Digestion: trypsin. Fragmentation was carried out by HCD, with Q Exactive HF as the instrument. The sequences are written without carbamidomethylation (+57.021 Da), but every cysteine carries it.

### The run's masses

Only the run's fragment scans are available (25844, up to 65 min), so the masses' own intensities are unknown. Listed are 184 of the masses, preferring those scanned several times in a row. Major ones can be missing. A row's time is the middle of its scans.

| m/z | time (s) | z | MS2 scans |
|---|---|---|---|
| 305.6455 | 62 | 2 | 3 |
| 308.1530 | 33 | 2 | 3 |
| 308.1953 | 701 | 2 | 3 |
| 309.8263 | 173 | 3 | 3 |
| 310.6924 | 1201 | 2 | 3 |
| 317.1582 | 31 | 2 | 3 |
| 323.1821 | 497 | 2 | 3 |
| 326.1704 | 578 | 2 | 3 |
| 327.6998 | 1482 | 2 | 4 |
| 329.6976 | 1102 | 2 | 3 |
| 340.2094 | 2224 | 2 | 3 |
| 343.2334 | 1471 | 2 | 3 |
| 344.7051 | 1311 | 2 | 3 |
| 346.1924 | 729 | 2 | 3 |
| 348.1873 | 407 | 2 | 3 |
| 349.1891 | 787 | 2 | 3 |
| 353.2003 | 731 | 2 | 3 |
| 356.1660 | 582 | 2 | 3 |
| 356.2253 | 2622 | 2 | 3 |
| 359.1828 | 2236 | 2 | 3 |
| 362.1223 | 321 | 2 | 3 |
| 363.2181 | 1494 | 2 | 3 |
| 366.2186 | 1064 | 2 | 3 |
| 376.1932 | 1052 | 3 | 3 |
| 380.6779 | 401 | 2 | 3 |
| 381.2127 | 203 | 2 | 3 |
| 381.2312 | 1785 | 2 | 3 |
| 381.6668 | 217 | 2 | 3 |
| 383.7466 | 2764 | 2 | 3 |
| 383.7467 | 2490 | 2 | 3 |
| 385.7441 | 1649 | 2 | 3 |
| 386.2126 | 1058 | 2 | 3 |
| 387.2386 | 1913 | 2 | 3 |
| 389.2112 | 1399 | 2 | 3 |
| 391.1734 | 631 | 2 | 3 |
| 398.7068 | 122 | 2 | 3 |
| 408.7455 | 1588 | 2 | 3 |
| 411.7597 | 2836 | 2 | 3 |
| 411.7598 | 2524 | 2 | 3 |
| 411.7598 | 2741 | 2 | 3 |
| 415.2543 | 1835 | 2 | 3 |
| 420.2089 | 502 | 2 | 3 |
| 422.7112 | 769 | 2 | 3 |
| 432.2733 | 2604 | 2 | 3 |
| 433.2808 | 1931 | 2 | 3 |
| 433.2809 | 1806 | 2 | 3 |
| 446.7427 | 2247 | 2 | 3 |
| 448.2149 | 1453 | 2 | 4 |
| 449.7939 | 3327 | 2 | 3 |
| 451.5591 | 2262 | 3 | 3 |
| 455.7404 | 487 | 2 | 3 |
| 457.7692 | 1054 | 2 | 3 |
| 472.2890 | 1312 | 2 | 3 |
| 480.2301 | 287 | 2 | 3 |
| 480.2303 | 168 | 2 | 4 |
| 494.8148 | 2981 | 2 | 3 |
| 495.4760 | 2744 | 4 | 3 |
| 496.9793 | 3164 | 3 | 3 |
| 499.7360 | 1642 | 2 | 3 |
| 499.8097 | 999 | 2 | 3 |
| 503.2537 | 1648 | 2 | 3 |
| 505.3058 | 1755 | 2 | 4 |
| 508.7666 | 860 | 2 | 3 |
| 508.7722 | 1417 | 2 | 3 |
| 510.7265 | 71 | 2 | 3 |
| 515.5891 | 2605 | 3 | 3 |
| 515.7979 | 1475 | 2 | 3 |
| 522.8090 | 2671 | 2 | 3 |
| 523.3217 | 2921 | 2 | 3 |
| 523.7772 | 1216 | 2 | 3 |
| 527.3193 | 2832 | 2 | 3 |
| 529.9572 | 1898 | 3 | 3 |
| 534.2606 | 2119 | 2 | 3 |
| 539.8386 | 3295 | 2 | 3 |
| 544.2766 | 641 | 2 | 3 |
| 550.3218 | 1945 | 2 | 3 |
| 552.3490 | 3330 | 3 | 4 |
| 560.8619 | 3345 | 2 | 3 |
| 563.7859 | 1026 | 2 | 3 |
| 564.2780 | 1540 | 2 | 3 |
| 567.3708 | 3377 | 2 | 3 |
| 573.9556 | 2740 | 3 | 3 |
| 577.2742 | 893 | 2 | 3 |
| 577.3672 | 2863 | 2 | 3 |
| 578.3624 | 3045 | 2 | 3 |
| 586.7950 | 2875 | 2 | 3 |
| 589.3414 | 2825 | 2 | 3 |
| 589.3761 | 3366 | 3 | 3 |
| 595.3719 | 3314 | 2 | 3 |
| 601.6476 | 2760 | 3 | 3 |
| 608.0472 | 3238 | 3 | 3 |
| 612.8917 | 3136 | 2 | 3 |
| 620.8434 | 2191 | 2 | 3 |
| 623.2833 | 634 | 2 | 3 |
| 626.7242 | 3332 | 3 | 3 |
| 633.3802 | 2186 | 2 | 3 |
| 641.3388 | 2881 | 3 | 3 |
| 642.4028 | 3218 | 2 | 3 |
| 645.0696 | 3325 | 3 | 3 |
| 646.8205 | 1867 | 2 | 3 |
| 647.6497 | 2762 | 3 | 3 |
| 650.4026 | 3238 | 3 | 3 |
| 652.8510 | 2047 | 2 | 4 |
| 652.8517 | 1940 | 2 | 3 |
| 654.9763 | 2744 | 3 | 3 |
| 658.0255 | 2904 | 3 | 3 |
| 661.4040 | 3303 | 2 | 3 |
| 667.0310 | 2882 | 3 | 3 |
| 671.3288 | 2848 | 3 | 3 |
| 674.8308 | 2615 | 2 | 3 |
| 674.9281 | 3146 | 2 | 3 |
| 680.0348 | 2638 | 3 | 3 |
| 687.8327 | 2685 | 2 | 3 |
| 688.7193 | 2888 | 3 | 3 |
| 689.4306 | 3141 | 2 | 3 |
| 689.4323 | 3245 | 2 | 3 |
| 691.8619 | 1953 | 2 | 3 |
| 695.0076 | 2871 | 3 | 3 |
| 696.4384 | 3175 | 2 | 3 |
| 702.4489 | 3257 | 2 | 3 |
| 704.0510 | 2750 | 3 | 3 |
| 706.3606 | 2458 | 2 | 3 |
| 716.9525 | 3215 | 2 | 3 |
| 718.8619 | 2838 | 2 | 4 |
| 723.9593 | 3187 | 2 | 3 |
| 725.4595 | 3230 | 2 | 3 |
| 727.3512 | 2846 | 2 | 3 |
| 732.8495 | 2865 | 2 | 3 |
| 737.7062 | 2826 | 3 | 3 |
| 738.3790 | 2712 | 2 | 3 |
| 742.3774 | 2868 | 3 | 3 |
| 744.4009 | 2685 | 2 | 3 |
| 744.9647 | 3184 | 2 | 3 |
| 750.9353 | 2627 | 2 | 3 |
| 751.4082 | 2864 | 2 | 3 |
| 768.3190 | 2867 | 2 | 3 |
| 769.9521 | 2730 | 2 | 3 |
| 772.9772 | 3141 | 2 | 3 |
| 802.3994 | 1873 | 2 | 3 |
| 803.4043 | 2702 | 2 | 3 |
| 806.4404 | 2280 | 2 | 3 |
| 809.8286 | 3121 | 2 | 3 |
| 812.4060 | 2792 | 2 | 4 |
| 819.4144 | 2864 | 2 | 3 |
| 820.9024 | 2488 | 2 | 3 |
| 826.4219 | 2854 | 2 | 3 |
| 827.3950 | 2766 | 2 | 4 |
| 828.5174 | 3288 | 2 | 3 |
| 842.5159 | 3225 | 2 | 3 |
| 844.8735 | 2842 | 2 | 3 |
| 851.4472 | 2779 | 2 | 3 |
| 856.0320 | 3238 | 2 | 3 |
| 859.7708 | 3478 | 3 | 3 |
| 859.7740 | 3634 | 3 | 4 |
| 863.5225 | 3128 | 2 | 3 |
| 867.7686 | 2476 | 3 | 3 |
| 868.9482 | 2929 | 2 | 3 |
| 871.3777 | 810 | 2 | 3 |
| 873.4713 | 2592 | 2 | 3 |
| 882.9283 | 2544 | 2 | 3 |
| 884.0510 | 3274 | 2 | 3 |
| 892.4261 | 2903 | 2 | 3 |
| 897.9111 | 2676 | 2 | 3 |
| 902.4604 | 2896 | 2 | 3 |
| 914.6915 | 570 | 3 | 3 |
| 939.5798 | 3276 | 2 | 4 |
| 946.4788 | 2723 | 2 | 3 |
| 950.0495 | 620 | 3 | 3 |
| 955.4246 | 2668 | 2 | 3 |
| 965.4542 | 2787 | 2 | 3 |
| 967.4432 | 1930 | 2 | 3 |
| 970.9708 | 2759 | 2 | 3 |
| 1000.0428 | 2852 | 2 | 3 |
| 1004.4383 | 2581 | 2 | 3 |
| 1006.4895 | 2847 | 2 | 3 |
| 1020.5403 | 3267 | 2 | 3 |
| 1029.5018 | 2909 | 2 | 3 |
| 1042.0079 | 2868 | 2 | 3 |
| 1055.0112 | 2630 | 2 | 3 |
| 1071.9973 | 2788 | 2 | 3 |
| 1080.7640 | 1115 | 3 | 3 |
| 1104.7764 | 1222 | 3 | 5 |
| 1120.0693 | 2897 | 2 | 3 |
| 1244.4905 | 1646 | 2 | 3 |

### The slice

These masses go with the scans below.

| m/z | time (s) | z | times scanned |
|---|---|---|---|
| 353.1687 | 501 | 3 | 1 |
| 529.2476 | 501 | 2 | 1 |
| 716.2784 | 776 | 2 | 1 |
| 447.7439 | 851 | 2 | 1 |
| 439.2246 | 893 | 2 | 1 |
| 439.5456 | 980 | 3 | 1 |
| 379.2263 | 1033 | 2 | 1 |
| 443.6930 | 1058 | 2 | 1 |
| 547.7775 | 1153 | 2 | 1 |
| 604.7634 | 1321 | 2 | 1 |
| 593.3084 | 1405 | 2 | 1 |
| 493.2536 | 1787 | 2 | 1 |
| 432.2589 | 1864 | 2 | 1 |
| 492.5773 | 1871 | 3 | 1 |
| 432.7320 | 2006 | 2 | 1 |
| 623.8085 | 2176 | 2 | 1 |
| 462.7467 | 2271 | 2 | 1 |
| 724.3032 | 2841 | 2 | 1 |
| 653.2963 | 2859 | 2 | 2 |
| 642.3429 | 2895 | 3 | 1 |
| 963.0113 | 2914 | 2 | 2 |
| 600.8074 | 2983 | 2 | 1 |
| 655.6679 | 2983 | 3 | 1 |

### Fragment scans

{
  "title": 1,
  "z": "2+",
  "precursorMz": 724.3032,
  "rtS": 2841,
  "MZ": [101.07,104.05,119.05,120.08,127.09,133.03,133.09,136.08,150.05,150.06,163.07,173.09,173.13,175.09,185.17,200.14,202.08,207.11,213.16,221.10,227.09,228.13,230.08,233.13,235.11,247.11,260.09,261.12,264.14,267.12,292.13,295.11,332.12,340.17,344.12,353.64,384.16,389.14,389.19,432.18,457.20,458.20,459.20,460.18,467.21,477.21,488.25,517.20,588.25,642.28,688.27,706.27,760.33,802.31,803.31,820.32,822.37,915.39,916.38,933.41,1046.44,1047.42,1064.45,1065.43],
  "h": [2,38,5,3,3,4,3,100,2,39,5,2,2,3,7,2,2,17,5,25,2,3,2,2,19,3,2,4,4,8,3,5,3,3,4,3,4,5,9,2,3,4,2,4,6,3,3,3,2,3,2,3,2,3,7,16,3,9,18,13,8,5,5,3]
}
Peak labels: 150.06 is y1; 221.10 is y2; 384.16 is y3; 292.13 is b2; 477.21 is b5; 706.27 is b8; 820.32 is b9; 933.41 is b10; 1064.45 is b11; 332.12 is b3-NH3; 389.14 is b4-NH3; 459.20 is b5-H2O; 460.18 is b5-NH3; 517.20 is b6-NH3; 688.27 is b8-H2O; 802.31 is b9-H2O; 915.39 is b10-H2O; 916.38 is b10-NH3; 1046.44 is b11-H2O; 1047.42 is b11-NH3; 101.07 is a1; 264.14 is a2; 200.14 is int(NL-CO); 202.08 is int(DN-CO); 207.11 is int(YA-CO); 228.13 is int(NL); 230.08 is int(DN); 235.11 is int(YA); 267.12 is int(MY-CO); 295.11 is int(MY); 344.12 is int(GGDN); 104.05 is Imm-M; 136.08 is Imm-Y
First choice: QYGGAGGDNLMYAM, probability 99%

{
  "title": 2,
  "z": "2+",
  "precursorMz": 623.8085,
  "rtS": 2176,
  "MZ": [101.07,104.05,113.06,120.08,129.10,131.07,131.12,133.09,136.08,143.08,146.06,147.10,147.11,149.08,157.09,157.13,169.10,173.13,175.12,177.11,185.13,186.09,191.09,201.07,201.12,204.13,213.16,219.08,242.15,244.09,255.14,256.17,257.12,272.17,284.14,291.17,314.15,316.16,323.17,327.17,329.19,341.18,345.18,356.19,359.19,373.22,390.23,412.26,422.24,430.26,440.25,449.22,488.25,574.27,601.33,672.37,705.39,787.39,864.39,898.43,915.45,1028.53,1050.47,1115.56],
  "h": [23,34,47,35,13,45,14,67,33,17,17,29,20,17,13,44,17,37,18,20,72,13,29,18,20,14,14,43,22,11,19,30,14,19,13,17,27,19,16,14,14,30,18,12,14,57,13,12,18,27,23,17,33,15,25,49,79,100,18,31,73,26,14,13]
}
Peak labels: 175.12 is y1; 272.17 is y2; 373.22 is y3; 488.25 is y4; 601.33 is y5; 672.37 is y6; 787.39 is y7; 915.45 is y8; 1028.53 is y9; 1115.56 is y10; 219.08 is b2; 255.14 is y2-NH3; 356.19 is y3-NH3; 898.43 is y8-NH3; 449.22 is y8-H2O^2; 201.07 is b2-H2O; 314.15 is b3-H2O; 191.09 is a2; 101.07 is Imm-Q; 104.05 is Imm-M
First choice: MSIQDAIDTPR, probability 99%

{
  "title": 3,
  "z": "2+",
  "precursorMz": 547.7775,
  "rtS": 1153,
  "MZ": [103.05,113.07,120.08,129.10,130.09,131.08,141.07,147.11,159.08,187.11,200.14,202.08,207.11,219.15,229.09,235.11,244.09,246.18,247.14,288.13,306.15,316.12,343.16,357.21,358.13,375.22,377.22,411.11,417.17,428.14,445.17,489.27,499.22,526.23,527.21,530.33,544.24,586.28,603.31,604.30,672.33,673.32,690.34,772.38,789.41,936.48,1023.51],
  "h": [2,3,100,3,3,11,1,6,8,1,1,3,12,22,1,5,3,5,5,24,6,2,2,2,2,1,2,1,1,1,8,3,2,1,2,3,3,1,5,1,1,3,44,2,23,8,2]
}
Peak labels: 147.11 is y1; 246.18 is y2; 375.22 is y3; 489.27 is y4; 603.31 is y5; 690.34 is y6; 789.41 is y7; 936.48 is y8; 1023.51 is y9; 159.08 is b2; 306.15 is b3; 129.10 is y1-H2O; 130.09 is y1-NH3; 357.21 is y3-H2O; 586.28 is y5-NH3; 672.33 is y6-H2O; 673.32 is y6-NH3; 772.38 is y7-NH3; 141.07 is b2-H2O; 288.13 is b3-H2O; 131.08 is a2; 187.11 is int(VS); 202.08 is int(SN); 207.11 is int(SF-CO); 219.15 is int(FV-CO); 229.09 is int(NN); 235.11 is int(SF); 244.09 is int(NE); 247.14 is int(FV); 316.12 is int(SNN); 343.16 is int(NEV); 358.13 is int(NNE); 445.17 is int(SNNE); 120.08 is Imm-F
First choice: ASFVSNNEVK, probability 99%

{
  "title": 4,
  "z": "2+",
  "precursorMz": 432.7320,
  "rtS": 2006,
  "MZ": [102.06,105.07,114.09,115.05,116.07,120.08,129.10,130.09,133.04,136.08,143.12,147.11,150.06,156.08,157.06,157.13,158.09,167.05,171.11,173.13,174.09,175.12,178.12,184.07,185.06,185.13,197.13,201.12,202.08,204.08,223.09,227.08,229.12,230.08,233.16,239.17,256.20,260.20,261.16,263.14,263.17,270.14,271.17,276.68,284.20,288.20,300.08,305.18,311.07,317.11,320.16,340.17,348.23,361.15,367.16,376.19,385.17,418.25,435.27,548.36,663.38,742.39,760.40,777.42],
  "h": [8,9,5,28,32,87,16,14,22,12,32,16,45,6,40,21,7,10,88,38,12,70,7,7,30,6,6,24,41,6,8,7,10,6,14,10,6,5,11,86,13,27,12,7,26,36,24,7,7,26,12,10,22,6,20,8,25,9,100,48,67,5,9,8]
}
Peak labels: 175.12 is y1; 288.20 is y2; 435.27 is y3; 548.36 is y4; 663.38 is y5; 777.42 is y6; 202.08 is b2; 317.11 is b3; 158.09 is y1-NH3; 271.17 is y2-NH3; 418.25 is y3-NH3; 760.40 is y6-NH3; 184.07 is b2-H2O; 185.06 is b2-NH3; 300.08 is b3-NH3; 174.09 is a2; 201.12 is int(DL-CO); 229.12 is int(DL); 230.08 is int(ND); 233.16 is int(LF-CO); 261.16 is int(LF); 376.19 is int(DLF); 120.08 is Imm-F
First choice: SNDLFLR, probability 99%

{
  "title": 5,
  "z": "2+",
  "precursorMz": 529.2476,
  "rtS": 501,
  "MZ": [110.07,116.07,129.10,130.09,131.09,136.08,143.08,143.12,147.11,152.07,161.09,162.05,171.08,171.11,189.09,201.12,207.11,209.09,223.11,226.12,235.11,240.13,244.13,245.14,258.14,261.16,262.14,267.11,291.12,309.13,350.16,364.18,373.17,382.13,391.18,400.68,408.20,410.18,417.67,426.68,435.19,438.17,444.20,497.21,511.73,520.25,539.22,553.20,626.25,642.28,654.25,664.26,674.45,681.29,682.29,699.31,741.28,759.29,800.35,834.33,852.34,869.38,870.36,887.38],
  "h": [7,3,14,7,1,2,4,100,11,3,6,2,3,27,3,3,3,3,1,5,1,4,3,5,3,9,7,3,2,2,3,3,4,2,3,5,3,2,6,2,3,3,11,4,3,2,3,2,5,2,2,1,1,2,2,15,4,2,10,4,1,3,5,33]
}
Peak labels: 147.11 is y1; 262.14 is y2; 391.18 is y3; 642.28 is y5; 699.31 is y6; 350.16 is y6^2; 800.35 is y7; 400.68 is y7^2; 887.38 is y8; 444.20 is y8^2; 171.11 is b2; 258.14 is b3; 129.10 is y1-H2O; 130.09 is y1-NH3; 244.13 is y2-H2O; 373.17 is y3-H2O; 681.29 is y6-H2O; 682.29 is y6-NH3; 869.38 is y8-H2O; 870.36 is y8-NH3; 435.19 is y8-H2O^2; 240.13 is b3-H2O; 143.12 is a2; 520.25 is precursor-H2O^2; 161.09 is int(ST-CO); 171.08 is int(ST-H2O); 189.09 is int(ST); 201.12 is int(LS); 267.11 is int(HE); 309.13 is int(GNH); 382.13 is int(HED); 410.18 is int(TGNH); 438.17 is int(GNHE); 110.07 is Imm-H
First choice: GLSTGNHEDK, probability 99%

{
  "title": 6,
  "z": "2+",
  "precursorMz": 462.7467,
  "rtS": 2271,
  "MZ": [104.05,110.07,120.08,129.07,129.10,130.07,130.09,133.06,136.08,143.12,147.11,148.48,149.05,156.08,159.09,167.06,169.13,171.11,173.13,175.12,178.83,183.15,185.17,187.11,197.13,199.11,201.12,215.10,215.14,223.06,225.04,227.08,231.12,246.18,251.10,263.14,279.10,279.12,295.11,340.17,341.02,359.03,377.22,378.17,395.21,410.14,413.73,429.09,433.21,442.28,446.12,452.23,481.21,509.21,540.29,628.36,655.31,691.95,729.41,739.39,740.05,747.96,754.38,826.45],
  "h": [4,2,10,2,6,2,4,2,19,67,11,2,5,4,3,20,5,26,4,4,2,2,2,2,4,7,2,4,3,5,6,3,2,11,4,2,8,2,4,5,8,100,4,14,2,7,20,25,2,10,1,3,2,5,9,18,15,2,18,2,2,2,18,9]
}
Peak labels: 147.11 is y1; 246.18 is y2; 377.22 is y3; 540.29 is y4; 655.31 is y5; 754.38 is y6; 171.11 is b2; 129.10 is y1-H2O; 130.09 is y1-NH3; 143.12 is a2; 378.17 is int(VDY); 410.14 is int(DYM); 509.21 is int(VDYM); 104.05 is Imm-M; 136.08 is Imm-Y
First choice: GLVDYMVK, probability 99%

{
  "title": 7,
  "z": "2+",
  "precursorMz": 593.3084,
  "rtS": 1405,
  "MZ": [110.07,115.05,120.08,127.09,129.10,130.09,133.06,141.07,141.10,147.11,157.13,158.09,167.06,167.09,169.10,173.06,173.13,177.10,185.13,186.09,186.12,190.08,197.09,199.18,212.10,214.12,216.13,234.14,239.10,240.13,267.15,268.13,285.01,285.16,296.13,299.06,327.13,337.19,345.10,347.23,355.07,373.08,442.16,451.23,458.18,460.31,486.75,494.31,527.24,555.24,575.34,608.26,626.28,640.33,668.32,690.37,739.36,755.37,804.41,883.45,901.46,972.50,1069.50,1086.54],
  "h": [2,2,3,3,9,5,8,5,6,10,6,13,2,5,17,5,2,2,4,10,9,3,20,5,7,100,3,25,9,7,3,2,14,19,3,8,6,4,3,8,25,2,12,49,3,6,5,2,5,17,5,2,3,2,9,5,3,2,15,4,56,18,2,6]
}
Peak labels: 147.11 is y1; 234.14 is y2; 347.23 is y3; 460.31 is y4; 575.34 is y5; 690.37 is y6; 804.41 is y7; 901.46 is y8; 451.23 is y8^2; 972.50 is y9; 486.75 is y9^2; 1086.54 is y10; 214.12 is b2; 285.16 is b3; 129.10 is y1-H2O; 130.09 is y1-NH3; 216.13 is y2-H2O; 883.45 is y8-H2O; 197.09 is b2-NH3; 267.15 is b3-H2O; 268.13 is b3-NH3; 186.12 is a2; 141.10 is int(AP-CO); 158.09 is int(NA-CO); 169.10 is int(AP); 186.09 is int(NA); 212.10 is int(PN); 327.13 is int(PND); 345.10 is int(NDD); 442.16 is int(PNDD); 458.18 is int(NDDL); 555.24 is int(PNDDL); 668.32 is int(PNDDLI)
First choice: VNAPNDDLISK, probability 99%

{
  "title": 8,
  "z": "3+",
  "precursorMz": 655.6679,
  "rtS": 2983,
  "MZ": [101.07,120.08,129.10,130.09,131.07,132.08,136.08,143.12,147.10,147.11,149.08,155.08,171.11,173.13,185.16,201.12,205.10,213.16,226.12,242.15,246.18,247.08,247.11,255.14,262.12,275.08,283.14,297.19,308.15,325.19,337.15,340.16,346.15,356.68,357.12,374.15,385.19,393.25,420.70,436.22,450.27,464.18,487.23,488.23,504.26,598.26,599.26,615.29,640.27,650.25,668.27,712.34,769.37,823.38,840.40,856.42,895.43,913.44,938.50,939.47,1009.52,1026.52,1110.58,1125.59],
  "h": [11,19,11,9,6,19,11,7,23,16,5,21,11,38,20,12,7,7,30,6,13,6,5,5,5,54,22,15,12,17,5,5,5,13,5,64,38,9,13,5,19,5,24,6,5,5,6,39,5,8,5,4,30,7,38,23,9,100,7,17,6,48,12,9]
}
Peak labels: 147.11 is y1; 246.18 is y2; 393.25 is y3; 450.27 is y4; 856.42 is y8; 913.44 is y9; 1026.52 is y10; 1125.59 is y11; 275.08 is b2; 374.15 is b3; 487.23 is b4; 615.29 is b5; 712.34 is b6; 840.40 is b8; 939.47 is b9; 129.10 is y1-H2O; 130.09 is y1-NH3; 895.43 is y9-H2O; 357.12 is b3-NH3; 598.26 is b5-NH3; 823.38 is b8-NH3; 247.08 is a2; 346.15 is a3; 143.12 is int(AV-CO); 155.08 is int(PG); 171.11 is int(AV); 185.16 is int(VI-CO); 205.10 is int(GF); 213.16 is int(VI); 226.12 is int(QP); 242.15 is int(IQ); 262.12 is int(GFG); 283.14 is int(QPG); 325.19 is int(PGAV); 101.07 is Imm-Q; 120.08 is Imm-F
First choice: NCVIQPGAVIGSDGFGFVK, probability 99%

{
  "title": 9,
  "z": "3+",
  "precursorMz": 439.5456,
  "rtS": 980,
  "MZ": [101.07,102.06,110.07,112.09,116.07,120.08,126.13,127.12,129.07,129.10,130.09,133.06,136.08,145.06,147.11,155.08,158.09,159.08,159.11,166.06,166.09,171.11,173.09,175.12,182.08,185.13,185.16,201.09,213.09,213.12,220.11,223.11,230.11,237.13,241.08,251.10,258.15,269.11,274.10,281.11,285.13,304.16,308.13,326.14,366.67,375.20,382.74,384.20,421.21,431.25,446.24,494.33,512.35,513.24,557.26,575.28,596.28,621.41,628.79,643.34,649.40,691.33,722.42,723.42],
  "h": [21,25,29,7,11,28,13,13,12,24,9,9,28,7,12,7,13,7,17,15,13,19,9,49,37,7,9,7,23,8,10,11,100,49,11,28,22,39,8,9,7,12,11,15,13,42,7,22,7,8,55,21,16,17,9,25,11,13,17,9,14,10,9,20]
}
Peak labels: 175.12 is y1; 304.16 is y2; 375.20 is y3; 446.24 is y4; 575.28 is y5; 237.13 is b2; 384.20 is b3; 513.24 is b4; 158.09 is y1-NH3; 596.28 is b5-H2O; 101.07 is Imm-Q; 102.06 is Imm-E; 110.07 is Imm-H; 112.09 is Imm-R-NH3; 120.08 is Imm-F
First choice: VHFETQEAAER, probability 99%

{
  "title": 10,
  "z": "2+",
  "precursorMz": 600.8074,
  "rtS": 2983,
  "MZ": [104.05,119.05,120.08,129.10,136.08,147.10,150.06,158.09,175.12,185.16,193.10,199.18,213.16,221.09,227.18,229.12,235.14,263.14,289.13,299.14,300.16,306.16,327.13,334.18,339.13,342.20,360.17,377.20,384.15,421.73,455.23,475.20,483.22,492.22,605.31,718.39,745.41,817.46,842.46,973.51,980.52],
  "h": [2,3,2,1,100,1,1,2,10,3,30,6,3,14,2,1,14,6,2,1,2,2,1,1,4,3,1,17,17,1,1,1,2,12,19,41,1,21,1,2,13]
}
Peak labels: 175.12 is y1; 306.16 is y2; 377.20 is y3; 492.22 is y4; 605.31 is y5; 718.39 is y6; 817.46 is y7; 980.52 is y8; 221.09 is b2; 384.15 is b3; 483.22 is b4; 158.09 is y1-NH3; 289.13 is y2-NH3; 360.17 is y3-NH3; 475.20 is y4-NH3; 193.10 is a2; 455.23 is a4; 185.16 is int(VL-CO); 199.18 is int(LL-CO); 213.16 is int(VL); 227.18 is int(LL); 229.12 is int(LD); 235.14 is int(YV-CO); 263.14 is int(YV); 299.14 is int(YY-CO); 300.16 is int(LDA); 327.13 is int(YY); 342.20 is int(LLD); 104.05 is Imm-M; 136.08 is Imm-Y
First choice: GYYVLLDAMR, probability 99%

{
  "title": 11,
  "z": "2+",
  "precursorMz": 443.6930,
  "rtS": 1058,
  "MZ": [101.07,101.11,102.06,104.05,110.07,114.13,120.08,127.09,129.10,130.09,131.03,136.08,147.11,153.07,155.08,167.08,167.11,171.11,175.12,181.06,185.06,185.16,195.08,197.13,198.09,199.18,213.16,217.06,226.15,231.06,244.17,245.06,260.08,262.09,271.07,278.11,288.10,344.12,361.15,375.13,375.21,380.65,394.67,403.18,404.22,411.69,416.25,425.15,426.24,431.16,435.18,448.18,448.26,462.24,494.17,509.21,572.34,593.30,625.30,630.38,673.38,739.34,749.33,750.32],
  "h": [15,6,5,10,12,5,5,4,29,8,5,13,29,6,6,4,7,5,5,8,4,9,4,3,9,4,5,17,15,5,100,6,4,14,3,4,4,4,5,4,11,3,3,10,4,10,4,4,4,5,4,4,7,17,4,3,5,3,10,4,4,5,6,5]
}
Peak labels: 147.11 is y1; 244.17 is y2; 375.21 is y3; 462.24 is y4; 625.30 is y5; 739.34 is y6; 262.09 is b2; 425.15 is b3; 129.10 is y1-H2O; 130.09 is y1-NH3; 226.15 is y2-H2O; 198.09 is b2-CH4SO; 245.06 is b2-NH3; 361.15 is b3-CH4SO; 448.18 is b4-CH4SO; 494.17 is b4-H2O; 411.69 is precursor-CH4SO^2; 435.18 is precursor-NH3^2; 278.11 is int(NY); 101.11 is Imm-K; 104.05 is Imm-M; 136.08 is Imm-Y
First choice: M[Oxidation]NYSMPK, probability 99%

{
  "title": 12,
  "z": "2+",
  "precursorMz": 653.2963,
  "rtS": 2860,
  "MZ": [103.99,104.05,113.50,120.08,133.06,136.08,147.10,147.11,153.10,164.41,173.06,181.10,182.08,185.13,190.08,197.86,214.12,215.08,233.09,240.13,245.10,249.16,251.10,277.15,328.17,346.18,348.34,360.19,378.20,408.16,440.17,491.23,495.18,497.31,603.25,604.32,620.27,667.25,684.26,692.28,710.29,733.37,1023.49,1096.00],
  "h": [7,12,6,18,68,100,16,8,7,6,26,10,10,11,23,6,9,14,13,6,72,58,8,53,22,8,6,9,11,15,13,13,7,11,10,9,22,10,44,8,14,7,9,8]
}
Peak labels: 133.06 is y1; 190.08 is y2; 440.17 is y4; 684.26 is y6; 277.15 is b2; 173.06 is y2-NH3; 620.27 is y6-CH4SO; 667.25 is y6-NH3; 491.23 is b4-H2O; 604.32 is b5-H2O; 249.16 is a2; 215.08 is int(MT-H2O); 233.09 is int(MT); 245.10 is int(PM[Oxidation]); 251.10 is int(YS); 328.17 is int(LMT-H2O); 346.18 is int(LMT); 408.16 is int(PM[Oxidation]Y); 104.05 is Imm-M; 136.08 is Imm-Y
First choice: YLMTLPM[Oxidation]YSGN, probability 99%

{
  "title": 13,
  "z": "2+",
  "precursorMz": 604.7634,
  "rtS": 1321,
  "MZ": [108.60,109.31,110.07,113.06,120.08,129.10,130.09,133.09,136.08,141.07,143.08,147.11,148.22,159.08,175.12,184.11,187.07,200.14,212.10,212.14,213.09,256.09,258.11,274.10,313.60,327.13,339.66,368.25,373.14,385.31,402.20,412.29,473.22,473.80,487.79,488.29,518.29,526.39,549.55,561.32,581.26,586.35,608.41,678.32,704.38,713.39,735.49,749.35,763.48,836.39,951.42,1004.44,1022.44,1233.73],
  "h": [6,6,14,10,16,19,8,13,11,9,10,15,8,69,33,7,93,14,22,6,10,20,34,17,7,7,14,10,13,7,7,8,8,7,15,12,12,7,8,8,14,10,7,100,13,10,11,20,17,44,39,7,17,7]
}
Peak labels: 175.12 is y1; 581.26 is y5; 678.32 is y6; 339.66 is y6^2; 749.35 is y7; 836.39 is y8; 951.42 is y9; 1022.44 is y10; 187.07 is b2; 258.11 is b3; 373.14 is b4; 1004.44 is y10-H2O; 159.08 is a2; 143.08 is int(AA); 256.09 is int(ADS-H2O); 274.10 is int(ADS); 120.08 is Imm-F
First choice: DAADSAPSFGDR, probability 99%

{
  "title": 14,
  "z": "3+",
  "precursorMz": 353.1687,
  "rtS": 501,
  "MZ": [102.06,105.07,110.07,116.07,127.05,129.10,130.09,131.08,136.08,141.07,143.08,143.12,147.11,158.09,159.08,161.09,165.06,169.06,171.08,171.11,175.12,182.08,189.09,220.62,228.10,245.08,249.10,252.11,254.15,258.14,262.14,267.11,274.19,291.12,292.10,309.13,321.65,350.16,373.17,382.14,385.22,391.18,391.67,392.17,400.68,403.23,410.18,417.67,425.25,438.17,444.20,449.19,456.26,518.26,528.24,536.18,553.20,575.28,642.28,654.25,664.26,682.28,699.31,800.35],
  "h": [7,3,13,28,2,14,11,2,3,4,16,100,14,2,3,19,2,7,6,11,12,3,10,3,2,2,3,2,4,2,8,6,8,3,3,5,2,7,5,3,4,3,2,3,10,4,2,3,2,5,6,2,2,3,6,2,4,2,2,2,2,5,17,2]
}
Same neutral mass as scan 5, in a different charge state and at about the same time. The peaks in common include scan 5's y2, y3, y5, y6, y6^2, y7, y7^2 and y8^2.
Peak labels: 147.11 is y1; 262.14 is y2; 391.18 is y3; 528.24 is y4; 642.28 is y5; 321.65 is y5^2; 699.31 is y6; 350.16 is y6^2; 800.35 is y7; 400.68 is y7^2; 444.20 is y8^2; 171.11 is b2; 258.14 is b3; 129.10 is y1-H2O; 130.09 is y1-NH3; 373.17 is y3-H2O; 682.28 is y6-NH3; 391.67 is y7-H2O^2; 392.17 is y7-NH3^2; 143.12 is a2; 131.08 is int(TG-CO); 141.07 is int(TG-H2O); 159.08 is int(TG); 161.09 is int(ST-CO); 171.08 is int(ST-H2O); 189.09 is int(ST); 245.08 is int(ED); 249.10 is int(HE-H2O); 252.11 is int(NH); 267.11 is int(HE); 309.13 is int(GNH); 382.14 is int(HED); 410.18 is int(TGNH); 438.17 is int(GNHE); 102.06 is Imm-E; 110.07 is Imm-H
First choice: GLSTGNHEDK, probability 99%

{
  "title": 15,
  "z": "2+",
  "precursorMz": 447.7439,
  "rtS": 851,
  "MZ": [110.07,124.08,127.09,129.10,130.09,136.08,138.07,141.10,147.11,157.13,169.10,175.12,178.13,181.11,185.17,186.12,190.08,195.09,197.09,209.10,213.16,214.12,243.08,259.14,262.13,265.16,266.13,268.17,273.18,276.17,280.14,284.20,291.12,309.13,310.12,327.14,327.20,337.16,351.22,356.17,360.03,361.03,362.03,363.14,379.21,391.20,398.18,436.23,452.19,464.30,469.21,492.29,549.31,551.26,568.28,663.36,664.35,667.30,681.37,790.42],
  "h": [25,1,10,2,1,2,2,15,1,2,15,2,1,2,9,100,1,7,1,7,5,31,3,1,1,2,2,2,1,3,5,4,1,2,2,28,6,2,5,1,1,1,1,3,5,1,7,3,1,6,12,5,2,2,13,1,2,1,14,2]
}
Peak labels: 190.08 is y2; 327.14 is y3; 398.18 is y4; 469.21 is y5; 568.28 is y6; 681.37 is y7; 214.12 is b2; 327.20 is b3; 309.13 is y3-H2O; 310.12 is y3-NH3; 452.19 is y5-NH3; 551.26 is y6-NH3; 197.09 is b2-NH3; 186.12 is a2; 181.11 is int(AH-CO); 185.17 is int(VI-CO); 195.09 is int(HG); 209.10 is int(AH); 213.16 is int(VI); 266.13 is int(AHG); 280.14 is int(AAH); 284.20 is int(IVA); 337.16 is int(AAHG); 379.21 is int(VAAH); 110.07 is Imm-H
First choice: NVIVAAHGN, probability 99%

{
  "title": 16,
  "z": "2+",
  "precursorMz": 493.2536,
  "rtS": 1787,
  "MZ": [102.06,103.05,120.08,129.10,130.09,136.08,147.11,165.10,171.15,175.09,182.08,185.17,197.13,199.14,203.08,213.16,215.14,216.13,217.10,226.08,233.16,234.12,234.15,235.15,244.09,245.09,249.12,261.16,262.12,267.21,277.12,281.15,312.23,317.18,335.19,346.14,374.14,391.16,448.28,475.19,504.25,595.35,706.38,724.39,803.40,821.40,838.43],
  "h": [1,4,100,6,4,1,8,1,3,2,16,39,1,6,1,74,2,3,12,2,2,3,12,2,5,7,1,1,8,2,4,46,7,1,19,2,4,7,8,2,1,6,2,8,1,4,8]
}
Peak labels: 147.11 is y1; 234.15 is y2; 335.19 is y3; 448.28 is y4; 595.35 is y5; 724.39 is y6; 838.43 is y7; 262.12 is b2; 391.16 is b3; 129.10 is y1-H2O; 130.09 is y1-NH3; 216.13 is y2-H2O; 317.18 is y3-H2O; 706.38 is y6-H2O; 821.40 is y7-NH3; 245.09 is b2-NH3; 374.14 is b3-NH3; 234.12 is a2; 197.13 is int(IT-H2O); 215.14 is int(IT); 226.08 is int(NE-H2O); 233.16 is int(FI-CO); 244.09 is int(NE); 249.12 is int(EF-CO); 261.16 is int(FI); 277.12 is int(EF); 504.25 is int(NEFI); 102.06 is Imm-E; 120.08 is Imm-F
First choice: FNEFITSK, probability 99%

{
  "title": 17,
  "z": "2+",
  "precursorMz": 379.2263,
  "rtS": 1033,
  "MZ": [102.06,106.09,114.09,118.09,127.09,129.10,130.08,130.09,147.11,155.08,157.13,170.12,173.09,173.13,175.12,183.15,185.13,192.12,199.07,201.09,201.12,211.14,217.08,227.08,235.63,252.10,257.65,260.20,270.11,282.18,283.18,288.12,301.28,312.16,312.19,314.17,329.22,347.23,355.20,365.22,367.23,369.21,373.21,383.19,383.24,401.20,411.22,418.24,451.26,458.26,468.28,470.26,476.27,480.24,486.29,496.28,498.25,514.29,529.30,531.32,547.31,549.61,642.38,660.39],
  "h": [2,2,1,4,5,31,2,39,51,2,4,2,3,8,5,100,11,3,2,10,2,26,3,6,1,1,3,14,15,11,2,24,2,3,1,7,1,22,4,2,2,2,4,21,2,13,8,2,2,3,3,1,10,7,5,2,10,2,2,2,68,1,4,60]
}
Peak labels: 147.11 is y1; 260.20 is y2; 347.23 is y3; 476.27 is y4; 547.31 is y5; 660.39 is y6; 211.14 is b2; 282.18 is b3; 411.22 is b4; 498.25 is b5; 129.10 is y1-H2O; 130.09 is y1-NH3; 329.22 is y3-H2O; 458.26 is y4-H2O; 529.30 is y5-H2O; 642.38 is y6-H2O; 480.24 is b5-H2O; 183.15 is a2; 470.26 is a5; 157.13 is int(LA-CO); 173.09 is int(AE-CO); 173.13 is int(SI-CO); 185.13 is int(LA); 199.07 is int(ES-H2O); 201.09 is int(AE); 201.12 is int(SI); 217.08 is int(ES); 270.11 is int(AES-H2O); 288.12 is int(AES); 314.17 is int(LAE); 401.20 is int(LAES); 102.06 is Imm-E
First choice: PLAESIK, probability 99%

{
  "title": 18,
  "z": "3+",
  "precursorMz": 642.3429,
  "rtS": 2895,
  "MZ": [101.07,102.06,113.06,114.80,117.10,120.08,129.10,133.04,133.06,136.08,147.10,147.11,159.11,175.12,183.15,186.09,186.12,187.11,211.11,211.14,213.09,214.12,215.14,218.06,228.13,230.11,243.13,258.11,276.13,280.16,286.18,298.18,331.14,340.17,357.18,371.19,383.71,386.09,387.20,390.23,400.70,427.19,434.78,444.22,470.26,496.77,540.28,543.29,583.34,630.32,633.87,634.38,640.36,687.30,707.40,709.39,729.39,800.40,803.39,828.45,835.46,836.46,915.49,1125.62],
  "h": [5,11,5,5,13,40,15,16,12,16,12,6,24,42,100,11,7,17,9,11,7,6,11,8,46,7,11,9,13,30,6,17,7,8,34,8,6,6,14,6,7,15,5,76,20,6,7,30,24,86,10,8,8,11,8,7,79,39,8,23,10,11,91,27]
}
Peak labels: 175.12 is y1; 387.20 is y3; 444.22 is y4; 543.29 is y5; 630.32 is y6; 729.39 is y7; 828.45 is y8; 915.49 is y9; 1125.62 is y11; 228.13 is b2; 357.18 is b3; 470.26 is b4; 583.34 is b5; 640.36 is b6; 800.40 is b7; 427.19 is y4-NH3; 211.11 is b2-NH3; 159.11 is int(SV-CO); 183.15 is int(PI-CO); 187.11 is int(SV); 211.14 is int(PI); 213.09 is int(PD); 215.14 is int(EI-CO); 218.06 is int(GC); 230.11 is int(QE-CO); 243.13 is int(EI); 258.11 is int(QE); 280.16 is int(PIS-H2O); 298.18 is int(PIS); 331.14 is int(LGC); 371.19 is int(QEI); 101.07 is Imm-Q; 102.06 is Imm-E; 133.04 is Imm-C(cam)
First choice: VQEILGCPISVVSVGPDR, probability 99%
Likely also present: GKEDPYLVNAGAGFITAAK, charge 3, m/z 641.34; its peaks: 147.11 is y1; 186.12 is b2; 390.23 is y4; 707.40 is y7; 803.39 is b7; 835.46 is y9

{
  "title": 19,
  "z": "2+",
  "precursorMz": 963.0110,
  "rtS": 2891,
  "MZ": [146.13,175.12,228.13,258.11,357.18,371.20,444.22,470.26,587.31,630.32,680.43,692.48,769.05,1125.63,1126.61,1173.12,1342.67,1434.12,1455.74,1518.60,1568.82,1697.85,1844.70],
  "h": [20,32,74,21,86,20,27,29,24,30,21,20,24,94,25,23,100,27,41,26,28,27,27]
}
Same neutral mass as scan 18, in a different charge state and at about the same time. Recurring here: that scan's b2, b3, b4, y1, y4, y6 and y11.
Peak labels: 175.12 is y1; 444.22 is y4; 630.32 is y6; 1125.63 is y11; 1342.67 is y13; 1455.74 is y14; 1568.82 is y15; 228.13 is b2; 357.18 is b3; 470.26 is b4; 258.11 is int(QE)
First choice: VQEILGCPISVVSVGPDR, probability 90%

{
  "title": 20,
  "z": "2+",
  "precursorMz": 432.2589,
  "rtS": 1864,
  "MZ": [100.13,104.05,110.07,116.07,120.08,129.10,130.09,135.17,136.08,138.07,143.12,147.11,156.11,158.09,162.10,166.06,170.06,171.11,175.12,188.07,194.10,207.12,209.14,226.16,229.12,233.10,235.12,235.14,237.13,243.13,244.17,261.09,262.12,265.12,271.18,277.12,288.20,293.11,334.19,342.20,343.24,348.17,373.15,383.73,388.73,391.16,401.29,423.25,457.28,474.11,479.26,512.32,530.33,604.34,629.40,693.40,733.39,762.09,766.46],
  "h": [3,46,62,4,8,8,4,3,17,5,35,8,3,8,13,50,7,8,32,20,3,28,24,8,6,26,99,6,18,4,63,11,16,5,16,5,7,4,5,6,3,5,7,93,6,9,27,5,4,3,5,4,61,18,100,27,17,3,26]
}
Peak labels: 175.12 is y1; 288.20 is y2; 401.29 is y3; 530.33 is y4; 629.40 is y5; 766.46 is y6; 383.73 is y6^2; 235.12 is b2; 334.19 is b3; 158.09 is y1-NH3; 271.18 is y2-NH3; 512.32 is y4-H2O; 207.12 is a2; 423.25 is precursor-H2O^2; 209.14 is int(HV-CO); 229.12 is int(VE); 237.13 is int(HV); 243.13 is int(EI); 342.20 is int(VEI); 479.26 is int(HVEI); 110.07 is Imm-H
First choice: PHVEIIR, probability 99%

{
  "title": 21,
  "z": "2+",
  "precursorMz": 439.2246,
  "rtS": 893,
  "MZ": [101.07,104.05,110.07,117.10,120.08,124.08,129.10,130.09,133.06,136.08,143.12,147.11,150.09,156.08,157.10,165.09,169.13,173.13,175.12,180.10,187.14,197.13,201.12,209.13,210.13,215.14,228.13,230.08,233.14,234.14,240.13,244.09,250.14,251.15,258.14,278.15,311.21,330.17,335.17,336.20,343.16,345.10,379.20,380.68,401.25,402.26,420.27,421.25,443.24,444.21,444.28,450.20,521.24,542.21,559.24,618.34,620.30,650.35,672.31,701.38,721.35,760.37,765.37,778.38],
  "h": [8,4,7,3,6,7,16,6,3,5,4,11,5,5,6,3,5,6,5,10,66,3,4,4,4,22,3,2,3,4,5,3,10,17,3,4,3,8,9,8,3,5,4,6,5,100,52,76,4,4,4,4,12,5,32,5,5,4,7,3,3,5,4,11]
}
Peak labels: 147.11 is y1; 278.15 is y2; 335.17 is y3; 450.20 is y4; 521.24 is y5; 620.30 is y6; 721.35 is y7; 778.38 is y8; 157.10 is b2; 258.14 is b3; 130.09 is y1-NH3; 760.37 is y8-H2O; 380.68 is y8-H2O^2; 240.13 is b3-H2O; 129.10 is a2; 104.05 is Imm-M
First choice: VGTVADGMK, probability 99%

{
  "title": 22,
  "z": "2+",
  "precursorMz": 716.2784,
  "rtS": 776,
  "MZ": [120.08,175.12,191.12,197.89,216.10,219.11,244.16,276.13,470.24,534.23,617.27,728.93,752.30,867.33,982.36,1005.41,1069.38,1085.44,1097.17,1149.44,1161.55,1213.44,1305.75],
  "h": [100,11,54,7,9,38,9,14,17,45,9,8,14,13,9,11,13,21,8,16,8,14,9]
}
Peak labels: 175.12 is y1; 534.23 is y4; 752.30 is y6; 867.33 is y7; 982.36 is y8; 1069.38 is y9; 1213.44 is y11; 219.11 is b2; 276.13 is b3; 470.24 is y4-CH4SO; 191.12 is a2; 216.10 is int(AGS); 120.08 is Imm-F
First choice: FAGSSDDAM[Oxidation]PM[Oxidation]DR, probability 99%

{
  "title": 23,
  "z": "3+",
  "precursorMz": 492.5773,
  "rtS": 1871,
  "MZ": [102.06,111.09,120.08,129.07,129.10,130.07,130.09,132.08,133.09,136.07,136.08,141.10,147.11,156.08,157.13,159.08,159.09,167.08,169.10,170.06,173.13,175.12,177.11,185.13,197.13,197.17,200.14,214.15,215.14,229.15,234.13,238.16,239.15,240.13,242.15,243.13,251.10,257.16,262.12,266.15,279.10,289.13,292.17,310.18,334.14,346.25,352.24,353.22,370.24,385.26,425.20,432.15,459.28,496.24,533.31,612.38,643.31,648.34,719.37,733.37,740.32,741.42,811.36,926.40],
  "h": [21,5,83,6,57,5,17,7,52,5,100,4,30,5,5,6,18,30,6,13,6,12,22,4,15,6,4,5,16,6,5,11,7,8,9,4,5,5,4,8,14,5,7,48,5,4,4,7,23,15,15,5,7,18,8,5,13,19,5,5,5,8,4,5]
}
Peak labels: 147.11 is y1; 310.18 is y2; 425.20 is y3; 496.24 is y4; 643.31 is y5; 257.16 is b2; 370.24 is b3; 533.31 is b4; 648.34 is b5; 719.37 is b6; 129.10 is y1-H2O; 130.09 is y1-NH3; 292.17 is y2-H2O; 740.32 is y6-NH3; 811.36 is y7-NH3; 926.40 is y8-NH3; 239.15 is b2-H2O; 240.13 is b2-NH3; 352.24 is b3-H2O; 353.22 is b3-NH3; 177.11 is b3-NH3^2; 214.15 is int(QI-CO); 234.13 is int(NF-CO); 242.15 is int(QI); 251.10 is int(YD-CO); 262.12 is int(NF); 279.10 is int(YD); 334.14 is int(FAD); 120.08 is Imm-F; 136.08 is Imm-Y
First choice: KQIYDANFADYK, probability 99%

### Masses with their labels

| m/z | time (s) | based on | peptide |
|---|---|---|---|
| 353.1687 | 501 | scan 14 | GLSTGNHEDK |
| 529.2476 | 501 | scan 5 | GLSTGNHEDK |
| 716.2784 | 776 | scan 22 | FAGSSDDAM[Oxidation]PM[Oxidation]DR |
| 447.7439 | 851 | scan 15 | NVIVAAHGN |
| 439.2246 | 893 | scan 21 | VGTVADGMK |
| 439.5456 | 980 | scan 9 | VHFETQEAAER |
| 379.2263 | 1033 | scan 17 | PLAESIK |
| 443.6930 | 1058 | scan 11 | M[Oxidation]NYSMPK |
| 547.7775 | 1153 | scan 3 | ASFVSNNEVK |
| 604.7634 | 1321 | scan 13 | DAADSAPSFGDR |
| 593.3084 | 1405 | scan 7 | VNAPNDDLISK |
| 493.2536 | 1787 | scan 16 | FNEFITSK |
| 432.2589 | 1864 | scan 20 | PHVEIIR |
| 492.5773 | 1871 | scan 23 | KQIYDANFADYK |
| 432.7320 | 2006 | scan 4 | SNDLFLR |
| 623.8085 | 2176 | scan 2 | MSIQDAIDTPR |
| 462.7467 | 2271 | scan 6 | GLVDYMVK |
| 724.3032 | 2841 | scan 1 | QYGGAGGDNLMYAM |
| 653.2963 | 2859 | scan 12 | YLMTLPM[Oxidation]YSGN |
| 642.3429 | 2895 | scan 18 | VQEILGCPISVVSVGPDR |
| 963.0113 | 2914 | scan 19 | VQEILGCPISVVSVGPDR |
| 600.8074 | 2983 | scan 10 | GYYVLLDAMR |
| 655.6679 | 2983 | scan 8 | NCVIQPGAVIGSDGFGFVK |